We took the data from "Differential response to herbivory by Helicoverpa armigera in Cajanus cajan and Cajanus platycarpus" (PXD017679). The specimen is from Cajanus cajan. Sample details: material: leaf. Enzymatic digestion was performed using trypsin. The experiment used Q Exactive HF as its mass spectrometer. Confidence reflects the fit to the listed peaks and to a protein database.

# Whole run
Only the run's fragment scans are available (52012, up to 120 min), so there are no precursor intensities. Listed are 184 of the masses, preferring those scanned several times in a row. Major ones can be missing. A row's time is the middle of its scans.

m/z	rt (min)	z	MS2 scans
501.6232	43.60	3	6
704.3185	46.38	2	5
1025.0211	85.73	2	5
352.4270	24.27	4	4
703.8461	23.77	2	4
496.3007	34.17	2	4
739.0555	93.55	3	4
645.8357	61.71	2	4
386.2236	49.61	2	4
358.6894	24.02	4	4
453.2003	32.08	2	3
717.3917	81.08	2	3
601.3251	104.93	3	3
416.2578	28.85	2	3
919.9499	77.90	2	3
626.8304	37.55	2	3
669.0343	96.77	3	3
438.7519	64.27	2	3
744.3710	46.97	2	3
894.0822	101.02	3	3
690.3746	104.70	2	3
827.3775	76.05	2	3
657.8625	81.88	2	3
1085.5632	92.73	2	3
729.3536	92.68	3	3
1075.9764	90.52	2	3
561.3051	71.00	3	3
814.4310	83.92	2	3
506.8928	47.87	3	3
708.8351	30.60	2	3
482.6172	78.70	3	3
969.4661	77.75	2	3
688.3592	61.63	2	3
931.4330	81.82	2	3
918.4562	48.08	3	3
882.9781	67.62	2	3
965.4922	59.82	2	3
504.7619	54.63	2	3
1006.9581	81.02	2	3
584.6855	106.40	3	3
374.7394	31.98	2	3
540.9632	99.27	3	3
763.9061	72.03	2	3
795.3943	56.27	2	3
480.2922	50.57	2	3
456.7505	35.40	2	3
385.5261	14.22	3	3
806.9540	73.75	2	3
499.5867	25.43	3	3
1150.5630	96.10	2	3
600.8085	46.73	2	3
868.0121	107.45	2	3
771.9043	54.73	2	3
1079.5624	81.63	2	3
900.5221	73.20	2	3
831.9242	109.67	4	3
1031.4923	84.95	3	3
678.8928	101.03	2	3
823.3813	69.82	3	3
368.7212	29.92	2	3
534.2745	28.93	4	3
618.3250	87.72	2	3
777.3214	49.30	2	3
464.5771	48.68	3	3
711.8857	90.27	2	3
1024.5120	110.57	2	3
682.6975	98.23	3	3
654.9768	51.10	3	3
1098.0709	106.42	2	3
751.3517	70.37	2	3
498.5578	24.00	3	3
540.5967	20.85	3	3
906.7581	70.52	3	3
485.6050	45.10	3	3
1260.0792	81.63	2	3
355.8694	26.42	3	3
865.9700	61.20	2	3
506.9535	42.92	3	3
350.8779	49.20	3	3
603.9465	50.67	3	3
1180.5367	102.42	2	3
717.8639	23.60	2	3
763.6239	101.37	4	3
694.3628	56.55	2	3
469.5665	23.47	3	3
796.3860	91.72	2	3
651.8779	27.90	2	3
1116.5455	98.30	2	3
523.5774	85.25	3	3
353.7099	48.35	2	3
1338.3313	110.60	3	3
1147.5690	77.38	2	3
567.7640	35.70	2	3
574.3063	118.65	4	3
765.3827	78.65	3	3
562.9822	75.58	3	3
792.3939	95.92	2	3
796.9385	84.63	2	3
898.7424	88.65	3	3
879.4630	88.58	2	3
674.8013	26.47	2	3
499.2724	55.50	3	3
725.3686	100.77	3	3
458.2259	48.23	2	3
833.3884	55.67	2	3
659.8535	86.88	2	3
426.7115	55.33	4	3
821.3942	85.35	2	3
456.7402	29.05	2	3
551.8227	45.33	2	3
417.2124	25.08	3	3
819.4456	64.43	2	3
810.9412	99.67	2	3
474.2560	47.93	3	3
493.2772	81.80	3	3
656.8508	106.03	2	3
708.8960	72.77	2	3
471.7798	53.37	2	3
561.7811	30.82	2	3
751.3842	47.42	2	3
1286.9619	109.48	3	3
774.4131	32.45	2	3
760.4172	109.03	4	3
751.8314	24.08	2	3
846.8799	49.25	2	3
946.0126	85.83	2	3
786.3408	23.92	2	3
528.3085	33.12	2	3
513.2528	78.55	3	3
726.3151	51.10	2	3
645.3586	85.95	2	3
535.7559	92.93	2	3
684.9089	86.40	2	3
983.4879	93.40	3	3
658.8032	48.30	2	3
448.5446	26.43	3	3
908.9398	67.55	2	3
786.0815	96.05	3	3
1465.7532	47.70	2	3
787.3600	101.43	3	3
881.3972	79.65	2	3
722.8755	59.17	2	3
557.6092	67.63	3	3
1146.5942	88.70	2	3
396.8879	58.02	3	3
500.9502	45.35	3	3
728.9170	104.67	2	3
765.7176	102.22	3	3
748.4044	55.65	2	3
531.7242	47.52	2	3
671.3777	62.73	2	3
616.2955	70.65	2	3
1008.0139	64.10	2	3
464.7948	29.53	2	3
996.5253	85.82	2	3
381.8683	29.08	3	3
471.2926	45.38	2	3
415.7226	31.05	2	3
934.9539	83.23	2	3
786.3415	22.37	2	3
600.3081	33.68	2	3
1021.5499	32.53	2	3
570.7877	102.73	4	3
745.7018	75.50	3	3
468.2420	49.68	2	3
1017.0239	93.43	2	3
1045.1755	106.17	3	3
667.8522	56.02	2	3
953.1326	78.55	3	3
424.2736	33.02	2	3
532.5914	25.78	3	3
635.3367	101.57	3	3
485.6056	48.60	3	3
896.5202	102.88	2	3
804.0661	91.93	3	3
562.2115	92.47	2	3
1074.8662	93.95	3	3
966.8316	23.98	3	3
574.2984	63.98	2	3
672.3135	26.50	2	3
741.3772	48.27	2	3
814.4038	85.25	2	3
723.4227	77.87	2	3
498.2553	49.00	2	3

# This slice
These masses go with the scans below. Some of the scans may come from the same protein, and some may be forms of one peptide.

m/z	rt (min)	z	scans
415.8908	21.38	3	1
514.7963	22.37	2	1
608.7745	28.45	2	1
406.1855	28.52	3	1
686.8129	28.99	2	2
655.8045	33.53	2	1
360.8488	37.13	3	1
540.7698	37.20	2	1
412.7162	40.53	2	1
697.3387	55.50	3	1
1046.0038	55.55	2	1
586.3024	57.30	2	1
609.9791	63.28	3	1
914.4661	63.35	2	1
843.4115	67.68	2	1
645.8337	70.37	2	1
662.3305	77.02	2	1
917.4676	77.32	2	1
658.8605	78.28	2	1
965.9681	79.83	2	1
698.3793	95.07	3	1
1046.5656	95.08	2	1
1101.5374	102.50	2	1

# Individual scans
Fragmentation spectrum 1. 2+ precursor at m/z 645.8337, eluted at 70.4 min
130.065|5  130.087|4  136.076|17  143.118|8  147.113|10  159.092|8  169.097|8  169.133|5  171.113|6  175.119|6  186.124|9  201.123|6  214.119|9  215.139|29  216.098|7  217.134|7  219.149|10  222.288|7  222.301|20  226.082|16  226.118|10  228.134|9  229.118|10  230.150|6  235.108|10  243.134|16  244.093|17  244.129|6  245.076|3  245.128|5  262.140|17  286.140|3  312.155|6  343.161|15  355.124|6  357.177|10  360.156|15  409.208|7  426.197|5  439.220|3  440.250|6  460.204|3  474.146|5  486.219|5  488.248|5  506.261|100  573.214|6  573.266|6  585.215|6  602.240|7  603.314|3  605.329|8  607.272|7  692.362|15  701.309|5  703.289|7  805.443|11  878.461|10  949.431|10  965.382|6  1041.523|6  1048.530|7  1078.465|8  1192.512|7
Assignments: 147.113 = y1; 262.140 = y2; 409.208 = y3; 506.261 = y4; 605.329 = y5; 692.362 = y6; 805.443 = y7; 1048.530 = y9; 243.134 = b2; 357.177 = b3; 486.219 = b4; 130.087 = y1-NH3; 244.129 = y2-H2O; 488.248 = y4-H2O; 215.139 = a2; 360.156 = int PFD
Candidates, best first:
1) LENELSVPFDK [very strong, 99%]
Protein: ABC transporter G family member 36 (KK1_000322, A0A151SHB4)

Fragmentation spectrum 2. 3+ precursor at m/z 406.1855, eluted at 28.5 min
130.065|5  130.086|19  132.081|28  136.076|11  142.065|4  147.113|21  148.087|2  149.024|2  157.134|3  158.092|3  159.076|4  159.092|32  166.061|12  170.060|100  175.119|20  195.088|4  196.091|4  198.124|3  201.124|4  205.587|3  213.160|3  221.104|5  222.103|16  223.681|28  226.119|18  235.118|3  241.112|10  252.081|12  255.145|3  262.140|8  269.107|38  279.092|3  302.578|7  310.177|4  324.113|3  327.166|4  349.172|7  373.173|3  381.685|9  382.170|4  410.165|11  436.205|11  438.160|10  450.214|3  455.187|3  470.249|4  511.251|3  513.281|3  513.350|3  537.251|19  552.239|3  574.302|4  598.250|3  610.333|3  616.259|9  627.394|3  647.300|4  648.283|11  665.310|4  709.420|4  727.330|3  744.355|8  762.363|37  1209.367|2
Assignments: 147.113 = y1; 262.140 = y2; 349.172 = y3; 436.205 = y4; 537.251 = y5; 665.310 = y6; 762.363 = y7; 381.685 = y7 2+; 450.214 = y8 2+; 455.187 = b3; 552.239 = b4; 130.086 = y1-NH3; 647.300 = y6-H2O; 648.283 = y6-NH3; 744.355 = y7-H2O; 373.173 = y7-NH3 2+; 382.170 = b6-H2O 2+; 327.166 = int PQT; 616.259 = int PQTSSD; 159.092 = W immonium
Candidates, best first:
1) WMHPQTSSDK [very strong, 99%]
Protein: ABC transporter G family member 36 (KK1_000322, A0A151SHB4)

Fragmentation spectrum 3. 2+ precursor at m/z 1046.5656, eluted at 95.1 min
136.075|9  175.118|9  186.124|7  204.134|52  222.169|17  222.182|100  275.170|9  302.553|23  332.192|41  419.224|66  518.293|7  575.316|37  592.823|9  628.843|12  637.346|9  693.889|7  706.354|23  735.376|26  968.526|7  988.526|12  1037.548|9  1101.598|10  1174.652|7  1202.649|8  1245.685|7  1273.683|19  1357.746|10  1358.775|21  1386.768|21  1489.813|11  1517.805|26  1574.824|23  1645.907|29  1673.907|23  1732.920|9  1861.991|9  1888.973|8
Assignments: 204.134 = y2; 275.170 = y3; 332.192 = y4; 419.224 = y5; 518.293 = y6; 575.316 = y7; 706.354 = y8; 1357.746 = y15; 968.526 = y20 2+; 735.376 = b7; 988.526 = b10; 1101.598 = b11; 1202.649 = b12; 1273.683 = b13; 637.346 = b13 2+; 1386.768 = b14; 693.889 = b14 2+; 1517.805 = b15; 1574.824 = b16; 1673.907 = b17; 1888.973 = b20; 186.124 = y2-H2O; 592.823 = b12-H2O 2+; 628.843 = b13-NH3 2+; 1174.652 = a12; 1245.685 = a13; 1358.775 = a14; 1489.813 = a15; 1645.907 = a17; 1037.548 = precursor-H2O 2+
Candidates, best first:
1) GVTSSFRPGVLTALMGVSGAGK [very strong, 99%]
Protein: ABC transporter G family member 36 (KK1_000322, A0A151SHB4)

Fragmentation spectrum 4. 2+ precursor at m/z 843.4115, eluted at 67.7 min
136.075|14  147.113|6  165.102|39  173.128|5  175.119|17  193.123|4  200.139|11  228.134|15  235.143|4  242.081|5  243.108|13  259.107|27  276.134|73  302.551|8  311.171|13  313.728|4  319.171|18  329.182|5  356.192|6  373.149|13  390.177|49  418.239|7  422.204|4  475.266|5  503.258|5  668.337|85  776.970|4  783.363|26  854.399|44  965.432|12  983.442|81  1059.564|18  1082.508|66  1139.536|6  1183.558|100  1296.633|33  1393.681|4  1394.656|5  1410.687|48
Assignments: 175.119 = y1; 319.171 = y3; 418.239 = y4; 668.337 = y6; 783.363 = y7; 854.399 = y8; 983.442 = y9; 1082.508 = y10; 1183.558 = y11; 1296.633 = y12; 1410.687 = y13; 276.134 = b2; 390.177 = b3; 503.258 = b4; 965.432 = y9-H2O; 259.107 = b2-NH3; 373.149 = b3-NH3; 475.266 = a4; 200.139 = int NL-CO; 228.134 = int NL; 243.108 = int QN; 311.171 = int NLT-H2O; 329.182 = int NLT; 356.192 = int QNL; 136.075 = Y immonium
Candidates, best first:
1) FQNLTVEADSYVGSR [very strong, 99%]
Protein: ABC transporter G family member 36 (KK1_000322, A0A151SHB4)

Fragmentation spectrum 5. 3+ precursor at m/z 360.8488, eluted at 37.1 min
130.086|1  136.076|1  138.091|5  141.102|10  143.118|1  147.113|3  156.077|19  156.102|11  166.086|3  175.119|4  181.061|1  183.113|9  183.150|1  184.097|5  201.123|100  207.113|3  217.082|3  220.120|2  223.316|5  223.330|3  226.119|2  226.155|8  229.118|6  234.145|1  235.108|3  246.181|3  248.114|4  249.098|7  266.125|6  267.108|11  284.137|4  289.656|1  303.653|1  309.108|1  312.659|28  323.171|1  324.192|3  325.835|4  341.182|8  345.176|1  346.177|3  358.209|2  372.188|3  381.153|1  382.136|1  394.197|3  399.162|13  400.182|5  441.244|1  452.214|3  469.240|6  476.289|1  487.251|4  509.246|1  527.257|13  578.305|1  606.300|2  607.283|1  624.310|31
Assignments: 156.077 = y1; 284.137 = y2; 399.162 = y3; 527.257 = y4; 624.310 = y5; 312.659 = y5 2+; 229.118 = b2; 266.125 = y2-H2O; 267.108 = y2-NH3; 381.153 = y3-H2O; 382.136 = y3-NH3; 509.246 = y4-H2O; 606.300 = y5-H2O; 607.283 = y5-NH3; 303.653 = y5-H2O 2+; 201.123 = a2; 226.155 = int PK; 341.182 = int PKD; 372.188 = int KDQ; 469.240 = int PKDQ
Candidates, best first:
1) DLDIPKDQH [very strong, 99%]
Protein: Enoyl-[acyl-carrier-protein] reductase (NADH) (KK1_022018, A0A151TMV1)

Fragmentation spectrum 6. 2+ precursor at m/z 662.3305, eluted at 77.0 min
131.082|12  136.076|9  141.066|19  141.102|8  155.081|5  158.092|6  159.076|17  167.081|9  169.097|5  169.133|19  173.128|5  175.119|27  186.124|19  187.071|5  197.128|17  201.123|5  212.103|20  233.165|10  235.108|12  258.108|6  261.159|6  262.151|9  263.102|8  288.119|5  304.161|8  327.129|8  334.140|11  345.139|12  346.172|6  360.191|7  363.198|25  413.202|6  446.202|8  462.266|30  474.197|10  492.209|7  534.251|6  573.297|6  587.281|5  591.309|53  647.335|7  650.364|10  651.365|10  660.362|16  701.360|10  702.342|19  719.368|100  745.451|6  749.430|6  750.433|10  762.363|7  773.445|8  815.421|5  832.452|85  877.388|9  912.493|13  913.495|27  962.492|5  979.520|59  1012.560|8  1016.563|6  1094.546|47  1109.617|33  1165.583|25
Assignments: 175.119 = y1; 262.151 = y2; 363.198 = y3; 462.266 = y4; 591.309 = y5; 719.368 = y6; 360.191 = y6 2+; 832.452 = y7; 979.520 = y8; 1094.546 = y9; 1165.583 = y10; 159.076 = b2; 345.139 = b4; 492.209 = b5; 158.092 = y1-NH3; 346.172 = y3-NH3; 573.297 = y5-H2O; 701.360 = y6-H2O; 702.342 = y6-NH3; 815.421 = y7-NH3; 962.492 = y8-NH3; 141.066 = b2-H2O; 212.103 = b3-H2O; 327.129 = b4-H2O; 474.197 = b5-H2O; 587.281 = b6-H2O; 131.082 = a2; 173.128 = int VT-CO; 187.071 = int AD; 201.123 = int VT; 233.165 = int FL-CO; 235.108 = int DF-CO; 258.108 = int QE; 261.159 = int FL; 263.102 = int DF; 288.119 = int TAD; 334.140 = int ADF
Candidates, best first:
1) GTADFLQEVTSR [very strong, 99%]
Protein: ABC transporter G family member 36 (KK1_000322, A0A151SHB4)
Further peaks fit a co-eluting peptide: RIWFGIATAHDFESHDDITEER, 4+, precursor 662.06. Ions: 304.161 = y2; 534.251 = y4; 647.335 = y5; 660.362 = b5; 762.363 = y6; 773.445 = b6; 877.388 = y7; 1016.563 = b9

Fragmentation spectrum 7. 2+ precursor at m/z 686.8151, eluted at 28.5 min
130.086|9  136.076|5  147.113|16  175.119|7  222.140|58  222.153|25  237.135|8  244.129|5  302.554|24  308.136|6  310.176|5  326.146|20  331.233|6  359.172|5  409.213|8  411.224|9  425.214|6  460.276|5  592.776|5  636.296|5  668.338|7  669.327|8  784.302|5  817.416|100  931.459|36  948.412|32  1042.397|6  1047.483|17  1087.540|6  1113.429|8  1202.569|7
Assignments: 147.113 = y1; 331.233 = y3; 460.276 = y4; 948.412 = y8; 1047.483 = y9; 592.776 = y10 2+; 636.296 = y11 2+; 326.146 = b3; 425.214 = b4; 784.302 = b7; 1042.397 = b9; 1113.429 = b10; 130.086 = y1-NH3; 308.136 = b3-H2O
Candidates, best first:
1) TSHVDEDEEALK [very strong, 99%]
Protein: ABC transporter G family member 36 (KK1_000322, A0A151SHB4)

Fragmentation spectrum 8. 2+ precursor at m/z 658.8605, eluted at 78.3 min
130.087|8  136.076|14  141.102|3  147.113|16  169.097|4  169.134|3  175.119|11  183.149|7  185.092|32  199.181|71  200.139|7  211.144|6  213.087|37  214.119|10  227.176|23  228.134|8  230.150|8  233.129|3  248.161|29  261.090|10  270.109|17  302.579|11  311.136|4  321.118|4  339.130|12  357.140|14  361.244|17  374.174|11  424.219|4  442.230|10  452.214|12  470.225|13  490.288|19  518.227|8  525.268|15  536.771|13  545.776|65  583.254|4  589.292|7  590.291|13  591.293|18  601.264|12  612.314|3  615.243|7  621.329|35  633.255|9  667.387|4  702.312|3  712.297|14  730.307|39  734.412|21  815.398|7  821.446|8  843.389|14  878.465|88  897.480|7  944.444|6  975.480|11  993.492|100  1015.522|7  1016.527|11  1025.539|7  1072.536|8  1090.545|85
Assignments: 147.113 = y1; 248.161 = y2; 361.244 = y3; 490.288 = y4; 621.329 = y5; 734.412 = y6; 821.446 = y7; 878.465 = y8; 993.492 = y9; 1090.545 = y10; 545.776 = y10 2+; 227.176 = b2; 130.087 = y1-NH3; 230.150 = y2-H2O; 975.480 = y9-H2O; 1072.536 = y10-H2O; 536.771 = y10-H2O 2+; 199.181 = a2; 183.149 = int LP-CO; 185.092 = int PD-CO; 211.144 = int LP; 213.087 = int PD; 261.090 = int ME; 270.109 = int PDG; 357.140 = int PDGS; 374.174 = int LME; 470.225 = int PDGSL; 601.264 = int PDGSLM
Candidates, best first:
1) ILPDGSLMEITK [very strong, 99%]
Protein: Enoyl-[acyl-carrier-protein] reductase (NADH) (KK1_022018, A0A151TMV1)

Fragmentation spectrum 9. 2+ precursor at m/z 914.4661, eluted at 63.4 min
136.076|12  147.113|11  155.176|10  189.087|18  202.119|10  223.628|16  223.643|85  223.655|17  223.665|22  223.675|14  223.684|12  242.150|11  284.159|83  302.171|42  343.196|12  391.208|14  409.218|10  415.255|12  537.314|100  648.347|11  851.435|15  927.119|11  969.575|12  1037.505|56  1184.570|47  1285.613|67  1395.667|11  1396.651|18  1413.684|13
Assignments: 147.113 = y1; 537.314 = y5; 851.435 = y8; 1037.505 = y10; 1184.570 = y11; 1285.613 = y12; 1413.684 = y13; 189.087 = b2; 302.171 = b3; 415.255 = b4; 648.347 = y6-NH3; 1395.667 = y13-H2O; 1396.651 = y13-NH3; 284.159 = b3-H2O; 242.150 = int IQ; 343.196 = int IQT; 391.208 = int PGVH
Candidates, best first:
1) TSIIQTFGEGEQPGVHK [very strong, 99%]
Protein: ABC transporter G family member 36 (KK1_000322, A0A151SHB4)

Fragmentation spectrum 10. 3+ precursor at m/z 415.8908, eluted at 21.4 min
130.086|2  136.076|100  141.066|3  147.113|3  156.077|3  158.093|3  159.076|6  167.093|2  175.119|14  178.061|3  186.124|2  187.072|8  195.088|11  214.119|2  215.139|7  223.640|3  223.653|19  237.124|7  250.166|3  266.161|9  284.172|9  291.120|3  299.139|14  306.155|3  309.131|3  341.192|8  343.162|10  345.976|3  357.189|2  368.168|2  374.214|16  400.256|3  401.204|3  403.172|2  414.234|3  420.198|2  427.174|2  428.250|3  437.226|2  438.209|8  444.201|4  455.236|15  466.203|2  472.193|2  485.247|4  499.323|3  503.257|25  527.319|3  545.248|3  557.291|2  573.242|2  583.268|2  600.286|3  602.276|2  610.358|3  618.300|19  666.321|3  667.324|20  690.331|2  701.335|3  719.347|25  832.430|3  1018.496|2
Assignments: 147.113 = y1; 284.172 = y2; 341.192 = y3; 455.236 = y4; 618.300 = y5; 719.347 = y6; 832.430 = y7; 1018.496 = y9; 414.234 = b4; 527.319 = b5; 130.086 = y1-NH3; 266.161 = y2-H2O; 437.226 = y4-H2O; 438.209 = y4-NH3; 701.335 = y6-H2O; 610.358 = b6-H2O; 499.323 = a5; 159.076 = int GE-CO; 167.093 = int GH-CO; 186.124 = int KG; 187.072 = int GE; 195.088 = int GH; 215.139 = int IT; 309.131 = int NGH; 401.204 = int GEIT; 428.250 = int KGEI; 472.193 = int YNGH; 136.076 = Y immonium
Candidates, best first:
1) VKGEITYNGHK [very strong, 99%]
Protein: ABC transporter G family member 36 (KK1_000322, A0A151SHB4)

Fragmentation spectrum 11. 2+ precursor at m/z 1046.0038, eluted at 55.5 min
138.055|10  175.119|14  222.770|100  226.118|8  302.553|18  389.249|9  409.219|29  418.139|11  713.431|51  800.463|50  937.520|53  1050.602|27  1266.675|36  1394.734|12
Assignments: 175.119 = y1; 389.249 = y3; 713.431 = y6; 800.463 = y7; 937.520 = y8; 1050.602 = y9; 1266.675 = y11; 1394.734 = y12; 226.118 = b3-H2O; 418.139 = int C[+57.0215]EQ
Candidates, best first:
1) VSGYC[+57.0215]EQTDIHSPQVTIR isolated at M+1 [strong, 90%]
Protein: ABC transporter G family member 36 (KK1_000322, A0A151SHB4)

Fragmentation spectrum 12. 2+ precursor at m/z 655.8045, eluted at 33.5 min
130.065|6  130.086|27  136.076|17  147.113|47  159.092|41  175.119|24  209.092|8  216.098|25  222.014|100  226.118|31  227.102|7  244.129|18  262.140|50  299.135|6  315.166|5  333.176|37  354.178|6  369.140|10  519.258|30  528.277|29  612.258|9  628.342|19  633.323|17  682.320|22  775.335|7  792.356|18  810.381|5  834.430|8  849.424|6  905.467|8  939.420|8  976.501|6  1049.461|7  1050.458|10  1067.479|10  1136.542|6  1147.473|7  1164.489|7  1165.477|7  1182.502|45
Assignments: 147.113 = y1; 262.140 = y2; 333.176 = y3; 519.258 = y4; 682.320 = y5; 810.381 = y6; 939.420 = y7; 1067.479 = y8; 1182.502 = y9; 244.129 = b2; 792.356 = b6; 1049.461 = b8; 1164.489 = b9; 130.086 = y1-NH3; 315.166 = y3-H2O; 1050.458 = y8-NH3; 1165.477 = y9-NH3; 226.118 = b2-H2O; 227.102 = b2-NH3; 354.178 = b3-H2O; 612.258 = b5-NH3; 775.335 = b6-NH3; 1147.473 = b9-NH3; 136.076 = Y immonium; 159.092 = W immonium
Candidates, best first:
1) KDQEQYWADK [very strong, 99%]
Protein: ABC transporter G family member 36 (KK1_000322, A0A151SHB4)

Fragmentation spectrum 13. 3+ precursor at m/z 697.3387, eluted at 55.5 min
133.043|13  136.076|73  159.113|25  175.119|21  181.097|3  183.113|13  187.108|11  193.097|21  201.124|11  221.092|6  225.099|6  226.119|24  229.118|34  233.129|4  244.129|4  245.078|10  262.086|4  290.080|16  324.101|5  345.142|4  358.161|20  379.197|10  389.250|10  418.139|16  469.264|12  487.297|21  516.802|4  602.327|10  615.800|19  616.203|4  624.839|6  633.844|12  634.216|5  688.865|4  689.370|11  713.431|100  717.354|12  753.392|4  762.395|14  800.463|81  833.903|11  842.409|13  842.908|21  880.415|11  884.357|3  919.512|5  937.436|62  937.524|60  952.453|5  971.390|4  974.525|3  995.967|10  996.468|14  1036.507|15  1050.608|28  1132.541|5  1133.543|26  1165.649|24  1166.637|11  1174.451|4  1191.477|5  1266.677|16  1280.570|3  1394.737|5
Assignments: 175.119 = y1; 389.250 = y3; 713.431 = y6; 800.463 = y7; 937.524 = y8; 469.264 = y8 2+; 1050.608 = y9; 1266.677 = y11; 633.844 = y11 2+; 1394.737 = y12; 762.395 = y13 2+; 842.409 = y14 2+; 952.453 = y16 2+; 995.967 = y17 2+; 187.108 = b2; 244.129 = b3; 919.512 = y8-H2O; 516.802 = y9-H2O 2+; 624.839 = y11-H2O 2+; 688.865 = y12-H2O 2+; 753.392 = y13-H2O 2+; 833.903 = y14-NH3 2+; 226.119 = b3-H2O; 159.113 = a2; 183.113 = int VT-H2O; 193.097 = int GY-CO; 201.124 = int VT; 221.092 = int GY; 225.099 = int HS; 229.118 = int DI; 262.086 = int C[+57.0215]E-CO; 290.080 = int C[+57.0215]E; 324.101 = int YC[+57.0215]; 345.142 = int QTD; 418.139 = int C[+57.0215]EQ; 133.043 = C(cam) immonium; 136.076 = Y immonium; 842.908 = y14 2+ 13C; 996.468 = y17 2+ 13C
Candidates, best first:
1) VSGYC[+57.0215]EQTDIHSPQVTIR [very strong, 99%]
Protein: ABC transporter G family member 36 (KK1_000322, A0A151SHB4)

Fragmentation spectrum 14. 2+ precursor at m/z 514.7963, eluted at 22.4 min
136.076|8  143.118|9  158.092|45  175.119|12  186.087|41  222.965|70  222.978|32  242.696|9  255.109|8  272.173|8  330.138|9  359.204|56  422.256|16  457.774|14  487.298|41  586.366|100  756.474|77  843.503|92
Assignments: 175.119 = y1; 359.204 = y3; 487.298 = y4; 586.366 = y5; 756.474 = y7; 843.503 = y8; 422.256 = y8 2+; 457.774 = y9 2+; 186.087 = b2; 330.138 = b4; 255.109 = b3-H2O; 158.092 = a2
Candidates, best first:
1) NASGIVKPSR [very strong, 99%]
Protein: ABC transporter G family member 36 (KK1_000322, A0A151SHB4)

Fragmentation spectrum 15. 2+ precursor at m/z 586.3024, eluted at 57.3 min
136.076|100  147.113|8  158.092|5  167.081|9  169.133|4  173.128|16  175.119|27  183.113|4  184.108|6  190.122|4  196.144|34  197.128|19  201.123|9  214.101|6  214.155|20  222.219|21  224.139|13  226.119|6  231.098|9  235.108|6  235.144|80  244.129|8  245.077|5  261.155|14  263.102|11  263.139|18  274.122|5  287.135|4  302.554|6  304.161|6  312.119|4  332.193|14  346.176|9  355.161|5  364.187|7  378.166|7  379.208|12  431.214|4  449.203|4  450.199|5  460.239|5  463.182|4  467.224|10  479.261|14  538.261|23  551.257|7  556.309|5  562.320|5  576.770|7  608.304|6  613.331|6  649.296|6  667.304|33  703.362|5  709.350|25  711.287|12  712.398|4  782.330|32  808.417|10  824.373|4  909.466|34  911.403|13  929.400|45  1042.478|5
Assignments: 147.113 = y1; 261.155 = y2; 332.193 = y3; 479.261 = y4; 608.304 = y5; 709.350 = y6; 808.417 = y7; 909.466 = y8; 263.139 = b2; 364.187 = b3; 244.129 = y2-NH3; 346.176 = b3-H2O; 235.144 = a2; 378.166 = int TEF; 431.214 = int TVTE; 449.203 = int TEFA; 136.076 = Y immonium
Candidates, best first:
1) YVTVTEFANK [very strong, 99%]
Protein: ABC transporter G family member 36 (KK1_000322, A0A151SHB4)

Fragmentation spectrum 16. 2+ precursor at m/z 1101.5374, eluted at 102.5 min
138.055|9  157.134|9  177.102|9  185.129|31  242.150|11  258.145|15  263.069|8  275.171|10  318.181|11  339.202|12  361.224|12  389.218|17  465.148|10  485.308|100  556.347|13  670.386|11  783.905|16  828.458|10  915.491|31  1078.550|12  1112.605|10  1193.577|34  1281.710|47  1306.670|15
Assignments: 275.171 = y2; 485.308 = y4; 556.347 = y5; 670.386 = y6; 828.458 = y8; 915.491 = y9; 1078.550 = y10; 1193.577 = y11; 1306.670 = y12; 185.129 = b2; 242.150 = b3; 389.218 = b4; 258.145 = y2-NH3; 157.134 = a2; 361.224 = a4; 263.069 = int DM[+15.9949]; 318.181 = int IGF; 339.202 = int PLQ
Candidates, best first:
1) AIGFIDM[+15.9949]MIDYSSANAPLQK isolated at M+1 [weak, 55%]
2) AIGFIDMM[+15.9949]IDYSSANAPLQK isolated at M+1 [weak, 40%]
The fragments leave the site open.
Protein: Enoyl-[acyl-carrier-protein] reductase (NADH) (KK1_022018, A0A151TMV1)

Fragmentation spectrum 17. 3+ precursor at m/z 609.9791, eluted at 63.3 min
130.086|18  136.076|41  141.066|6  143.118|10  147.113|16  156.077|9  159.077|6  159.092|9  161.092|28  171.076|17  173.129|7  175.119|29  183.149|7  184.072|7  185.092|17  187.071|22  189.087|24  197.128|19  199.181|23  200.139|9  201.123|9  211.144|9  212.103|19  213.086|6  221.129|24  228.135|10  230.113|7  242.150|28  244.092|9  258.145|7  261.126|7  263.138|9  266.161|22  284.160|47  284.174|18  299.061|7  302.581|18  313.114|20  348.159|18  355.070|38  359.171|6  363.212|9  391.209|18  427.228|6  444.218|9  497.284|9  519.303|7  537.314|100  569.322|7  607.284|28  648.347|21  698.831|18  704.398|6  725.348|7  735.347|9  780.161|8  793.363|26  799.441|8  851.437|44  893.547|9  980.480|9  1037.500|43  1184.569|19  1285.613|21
The same neutral mass as scan 9, in a different charge state and at about the same time. Shared peaks include that scan's b2, y1, y5, y8, y10, y11 and y12.
Assignments: 147.113 = y1; 284.174 = y2; 537.314 = y5; 851.437 = y8; 980.480 = y9; 1037.500 = y10; 1184.569 = y11; 1285.613 = y12; 189.087 = b2; 130.086 = y1-NH3; 266.161 = y2-H2O; 648.347 = y6-NH3; 698.831 = y13-NH3 2+; 171.076 = b2-H2O; 284.160 = b3-H2O; 161.092 = a2; 159.077 = int GE-CO; 173.129 = int SI-CO; 187.071 = int GE; 201.123 = int SI; 212.103 = int QT-H2O; 230.113 = int QT; 242.150 = int IQ; 244.092 = int GEG; 391.209 = int PGVH
Candidates, best first:
1) TSIIQTFGEGEQPGVHK [very strong, 99%]
Protein: ABC transporter G family member 36 (KK1_000322, A0A151SHB4)

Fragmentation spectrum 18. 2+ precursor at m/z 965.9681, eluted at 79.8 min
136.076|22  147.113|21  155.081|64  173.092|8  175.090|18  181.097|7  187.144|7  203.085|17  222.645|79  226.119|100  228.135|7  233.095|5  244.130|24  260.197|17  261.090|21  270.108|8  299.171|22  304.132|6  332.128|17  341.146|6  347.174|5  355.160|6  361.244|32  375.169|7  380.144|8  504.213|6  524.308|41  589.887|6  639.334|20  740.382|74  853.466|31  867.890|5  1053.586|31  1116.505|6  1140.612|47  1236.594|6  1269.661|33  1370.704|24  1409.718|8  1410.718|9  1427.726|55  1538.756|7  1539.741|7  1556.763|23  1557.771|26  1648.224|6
Assignments: 147.113 = y1; 260.197 = y2; 361.244 = y3; 524.308 = y4; 639.334 = y5; 740.382 = y6; 853.466 = y7; 1053.586 = y9; 1140.612 = y10; 1269.661 = y11; 1370.704 = y12; 1427.726 = y13; 1556.763 = y14; 173.092 = b2; 244.130 = b3; 375.169 = b4; 504.213 = b5; 1409.718 = y13-H2O; 1538.756 = y14-H2O; 1539.741 = y14-NH3; 155.081 = b2-H2O; 226.119 = b3-H2O; 347.174 = a4; 175.090 = int AM-CO; 203.085 = int AM; 233.095 = int ME-CO; 261.090 = int ME; 304.132 = int TAM; 332.128 = int AME; 380.144 = int TDY; 136.076 = Y immonium; 1410.718 = y13-H2O 13C; 1557.771 = y14 13C
Candidates, best first:
1) ATAMEGTESSLITDYTLK [very strong, 99%]
Protein: ABC transporter G family member 36 (KK1_000322, A0A151SHB4)

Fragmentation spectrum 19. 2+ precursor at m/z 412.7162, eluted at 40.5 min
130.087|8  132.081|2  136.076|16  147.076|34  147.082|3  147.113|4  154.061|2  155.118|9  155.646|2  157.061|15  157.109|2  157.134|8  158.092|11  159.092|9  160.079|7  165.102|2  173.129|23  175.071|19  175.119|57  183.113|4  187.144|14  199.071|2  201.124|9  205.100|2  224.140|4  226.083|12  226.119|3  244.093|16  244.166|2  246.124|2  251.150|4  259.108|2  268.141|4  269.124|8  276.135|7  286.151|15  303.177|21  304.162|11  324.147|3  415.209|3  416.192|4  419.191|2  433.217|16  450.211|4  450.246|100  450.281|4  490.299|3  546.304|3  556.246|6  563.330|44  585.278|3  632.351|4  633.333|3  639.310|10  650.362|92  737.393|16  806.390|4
Assignments: 175.119 = y1; 303.177 = y2; 450.246 = y3; 563.330 = y4; 650.362 = y5; 737.393 = y6; 175.071 = b2; 157.109 = y1-H2O; 158.092 = y1-NH3; 286.151 = y2-NH3; 433.217 = y3-NH3; 546.304 = y4-NH3; 632.351 = y5-H2O; 633.333 = y5-NH3; 157.061 = b2-H2O; 244.093 = b3-H2O; 147.076 = a2; 173.129 = int SL-CO; 183.113 = int SL-H2O; 201.124 = int SL; 276.135 = int FQ
Candidates, best first:
1) SSSLFQR [very strong, 99%]
Protein: ABC transporter G family member 36 (KK1_000322, A0A151SHB4)

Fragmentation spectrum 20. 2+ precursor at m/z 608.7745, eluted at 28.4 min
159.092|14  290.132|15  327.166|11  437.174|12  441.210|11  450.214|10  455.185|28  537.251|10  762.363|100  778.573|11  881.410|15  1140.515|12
The same neutral mass as scan 2, in a different charge state and at about the same time. Recurring here: that scan's b3, y5, y7 and y8 2+.
Assignments: 537.251 = y5; 762.363 = y7; 450.214 = y8 2+; 455.185 = b3; 881.410 = y8-H2O; 441.210 = y8-H2O 2+; 437.174 = b3-H2O; 290.132 = a2; 327.166 = int PQT; 159.092 = W immonium
Candidates, best first:
1) WMHPQTSSDK [strong, 90%]
Protein: ABC transporter G family member 36 (KK1_000322, A0A151SHB4)

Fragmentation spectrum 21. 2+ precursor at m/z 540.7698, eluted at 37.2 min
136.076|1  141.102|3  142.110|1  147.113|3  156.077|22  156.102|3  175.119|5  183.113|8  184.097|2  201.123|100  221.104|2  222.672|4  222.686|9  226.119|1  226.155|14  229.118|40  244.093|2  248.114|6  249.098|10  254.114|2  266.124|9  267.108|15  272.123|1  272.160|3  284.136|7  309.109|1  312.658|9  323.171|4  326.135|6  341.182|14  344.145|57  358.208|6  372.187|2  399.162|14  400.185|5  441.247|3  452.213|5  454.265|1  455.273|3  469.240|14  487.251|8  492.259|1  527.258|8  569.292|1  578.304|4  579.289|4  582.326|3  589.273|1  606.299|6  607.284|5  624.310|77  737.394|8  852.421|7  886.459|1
The same neutral mass as scan 5, in a different charge state and at about the same time. The peaks in common include that scan's b2, y1, y2, y3, y4, y5 and y5 2+.
Assignments: 156.077 = y1; 284.136 = y2; 399.162 = y3; 527.258 = y4; 624.310 = y5; 312.658 = y5 2+; 737.394 = y6; 852.421 = y7; 229.118 = b2; 344.145 = b3; 266.124 = y2-H2O; 267.108 = y2-NH3; 606.299 = y5-H2O; 607.284 = y5-NH3; 326.135 = b3-H2O; 201.123 = a2; 226.155 = int PK; 244.093 = int DQ; 341.182 = int PKD; 372.187 = int KDQ; 454.265 = int DIPK; 469.240 = int PKDQ
Candidates, best first:
1) DLDIPKDQH [very strong, 99%]
Protein: Enoyl-[acyl-carrier-protein] reductase (NADH) (KK1_022018, A0A151TMV1)

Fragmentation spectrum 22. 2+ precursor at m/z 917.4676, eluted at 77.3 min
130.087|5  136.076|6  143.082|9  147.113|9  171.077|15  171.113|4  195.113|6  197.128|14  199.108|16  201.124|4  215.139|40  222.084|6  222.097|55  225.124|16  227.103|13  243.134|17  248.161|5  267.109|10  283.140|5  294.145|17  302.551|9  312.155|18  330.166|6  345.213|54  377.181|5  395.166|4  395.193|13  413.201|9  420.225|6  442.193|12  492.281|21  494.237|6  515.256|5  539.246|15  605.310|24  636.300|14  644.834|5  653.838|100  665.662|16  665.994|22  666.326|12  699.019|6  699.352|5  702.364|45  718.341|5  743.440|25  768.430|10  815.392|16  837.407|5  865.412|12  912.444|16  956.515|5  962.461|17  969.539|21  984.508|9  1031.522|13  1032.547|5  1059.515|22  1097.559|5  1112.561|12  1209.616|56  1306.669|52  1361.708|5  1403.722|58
Assignments: 147.113 = y1; 248.161 = y2; 345.213 = y3; 492.281 = y4; 768.430 = y6; 984.508 = y8; 1112.561 = y10; 1209.616 = y11; 605.310 = y11 2+; 1306.669 = y12; 653.838 = y12 2+; 1403.722 = y13; 702.364 = y13 2+; 243.134 = b2; 330.166 = b3; 130.087 = y1-NH3; 644.834 = y12-H2O 2+; 225.124 = b2-H2O; 312.155 = b3-H2O; 413.201 = b4-H2O; 215.139 = a2; 171.113 = int TP-CO; 195.113 = int PP; 199.108 = int TP; 201.124 = int LS; 420.225 = int PPPGA; 442.193 = int PGATD; 539.246 = int DLYF; 136.076 = Y immonium
Candidates, best first:
1) ELSTPPPGATDLYFPTK [very strong, 99%]
Protein: ABC transporter G family member 36 (KK1_000322, A0A151SHB4)

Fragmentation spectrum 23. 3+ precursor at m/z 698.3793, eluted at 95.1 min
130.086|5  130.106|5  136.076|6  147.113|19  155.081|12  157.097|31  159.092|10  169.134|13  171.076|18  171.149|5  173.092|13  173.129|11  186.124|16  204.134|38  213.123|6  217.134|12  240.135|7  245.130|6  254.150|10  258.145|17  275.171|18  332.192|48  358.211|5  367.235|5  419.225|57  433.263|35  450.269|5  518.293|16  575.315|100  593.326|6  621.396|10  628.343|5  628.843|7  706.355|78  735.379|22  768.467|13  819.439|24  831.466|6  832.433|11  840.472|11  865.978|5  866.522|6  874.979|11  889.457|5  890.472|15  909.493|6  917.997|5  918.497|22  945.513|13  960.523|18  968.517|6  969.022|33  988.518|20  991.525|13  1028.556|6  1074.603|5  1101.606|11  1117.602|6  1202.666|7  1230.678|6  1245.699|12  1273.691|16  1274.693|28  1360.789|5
Assignments: 147.113 = y1; 204.134 = y2; 275.171 = y3; 332.192 = y4; 419.225 = y5; 518.293 = y6; 575.315 = y7; 706.355 = y8; 819.439 = y9; 890.472 = y10; 991.525 = y11; 917.997 = y19 2+; 968.517 = y20 2+; 157.097 = b2; 258.145 = b3; 735.379 = b7; 832.433 = b8; 889.457 = b9; 988.518 = b10; 1101.606 = b11; 1273.691 = b13; 130.086 = y1-NH3; 186.124 = y2-H2O; 240.135 = b3-H2O; 628.343 = b13-H2O 2+; 960.523 = a10; 1245.699 = a13; 155.081 = int PG; 173.092 = int TA; 245.130 = int LM; 254.150 = int PGV; 367.235 = int PGVL; 628.843 = b13-H2O 2+ 13C; 918.497 = y19 2+ 13C; 969.022 = y20 2+ 13C; 1274.693 = b13 13C
Candidates, best first:
1) GVTSSFRPGVLTALMGVSGAGK isolated at M+1 [very strong, 99%]
Protein: ABC transporter G family member 36 (KK1_000322, A0A151SHB4)

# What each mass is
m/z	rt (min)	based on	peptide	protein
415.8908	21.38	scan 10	VKGEITYNGHK	ABC transporter G family member 36 (A0A151SHB4)
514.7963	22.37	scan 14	NASGIVKPSR	ABC transporter G family member 36 (A0A151SHB4)
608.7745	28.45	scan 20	WMHPQTSSDK	ABC transporter G family member 36 (A0A151SHB4)
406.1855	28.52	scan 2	WMHPQTSSDK	ABC transporter G family member 36 (A0A151SHB4)
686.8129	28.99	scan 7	TSHVDEDEEALK	ABC transporter G family member 36 (A0A151SHB4)
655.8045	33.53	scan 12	KDQEQYWADK	ABC transporter G family member 36 (A0A151SHB4)
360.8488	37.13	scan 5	DLDIPKDQH	Enoyl-[acyl-carrier-protein] reductase (NADH) (A0A151TMV1)
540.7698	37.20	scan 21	DLDIPKDQH	Enoyl-[acyl-carrier-protein] reductase (NADH) (A0A151TMV1)
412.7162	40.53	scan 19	SSSLFQR	ABC transporter G family member 36 (A0A151SHB4)
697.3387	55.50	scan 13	VSGYC[+57.0215]EQTDIHSPQVTIR	ABC transporter G family member 36 (A0A151SHB4)
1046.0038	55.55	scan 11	VSGYC[+57.0215]EQTDIHSPQVTIR isolated at M+1	ABC transporter G family member 36 (A0A151SHB4)
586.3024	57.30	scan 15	YVTVTEFANK	ABC transporter G family member 36 (A0A151SHB4)
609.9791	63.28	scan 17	TSIIQTFGEGEQPGVHK	ABC transporter G family member 36 (A0A151SHB4)
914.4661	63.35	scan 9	TSIIQTFGEGEQPGVHK	ABC transporter G family member 36 (A0A151SHB4)
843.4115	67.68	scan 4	FQNLTVEADSYVGSR	ABC transporter G family member 36 (A0A151SHB4)
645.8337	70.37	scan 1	LENELSVPFDK	ABC transporter G family member 36 (A0A151SHB4)
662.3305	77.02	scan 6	GTADFLQEVTSR	ABC transporter G family member 36 (A0A151SHB4)
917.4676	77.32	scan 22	ELSTPPPGATDLYFPTK	ABC transporter G family member 36 (A0A151SHB4)
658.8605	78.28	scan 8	ILPDGSLMEITK	Enoyl-[acyl-carrier-protein] reductase (NADH) (A0A151TMV1)
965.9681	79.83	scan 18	ATAMEGTESSLITDYTLK	ABC transporter G family member 36 (A0A151SHB4)
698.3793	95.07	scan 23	GVTSSFRPGVLTALMGVSGAGK isolated at M+1	ABC transporter G family member 36 (A0A151SHB4)
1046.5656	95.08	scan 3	GVTSSFRPGVLTALMGVSGAGK	ABC transporter G family member 36 (A0A151SHB4)
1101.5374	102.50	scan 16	AIGFIDM[+15.9949]MIDYSSANAPLQK isolated at M+1 (site uncertain)	Enoyl-[acyl-carrier-protein] reductase (NADH) (A0A151TMV1)

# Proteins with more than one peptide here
- Scans 1, 2, 3, 4, 6, 7, 9, 10, 11, 12, 13, 14, 15, 17, 18, 19, 20, 22 and 23: 15 peptides of ABC transporter G family member 36 (KK1_000322, A0A151SHB4). These scans cover residues 33-44, 59-75, 127-141, 176-185, 214-224, 293-310, 448-469, 475-484, 494-504, 741-750, 924-945, 980-997, 1183-1189 and 1196-1212 of its 1496 residues.
- Scans 5, 8, 16 and 21: 3 peptides of Enoyl-[acyl-carrier-protein] reductase (NADH) (KK1_022018, A0A151TMV1). These scans cover residues 148-159, 285-304 and 351-359 of its 359 residues.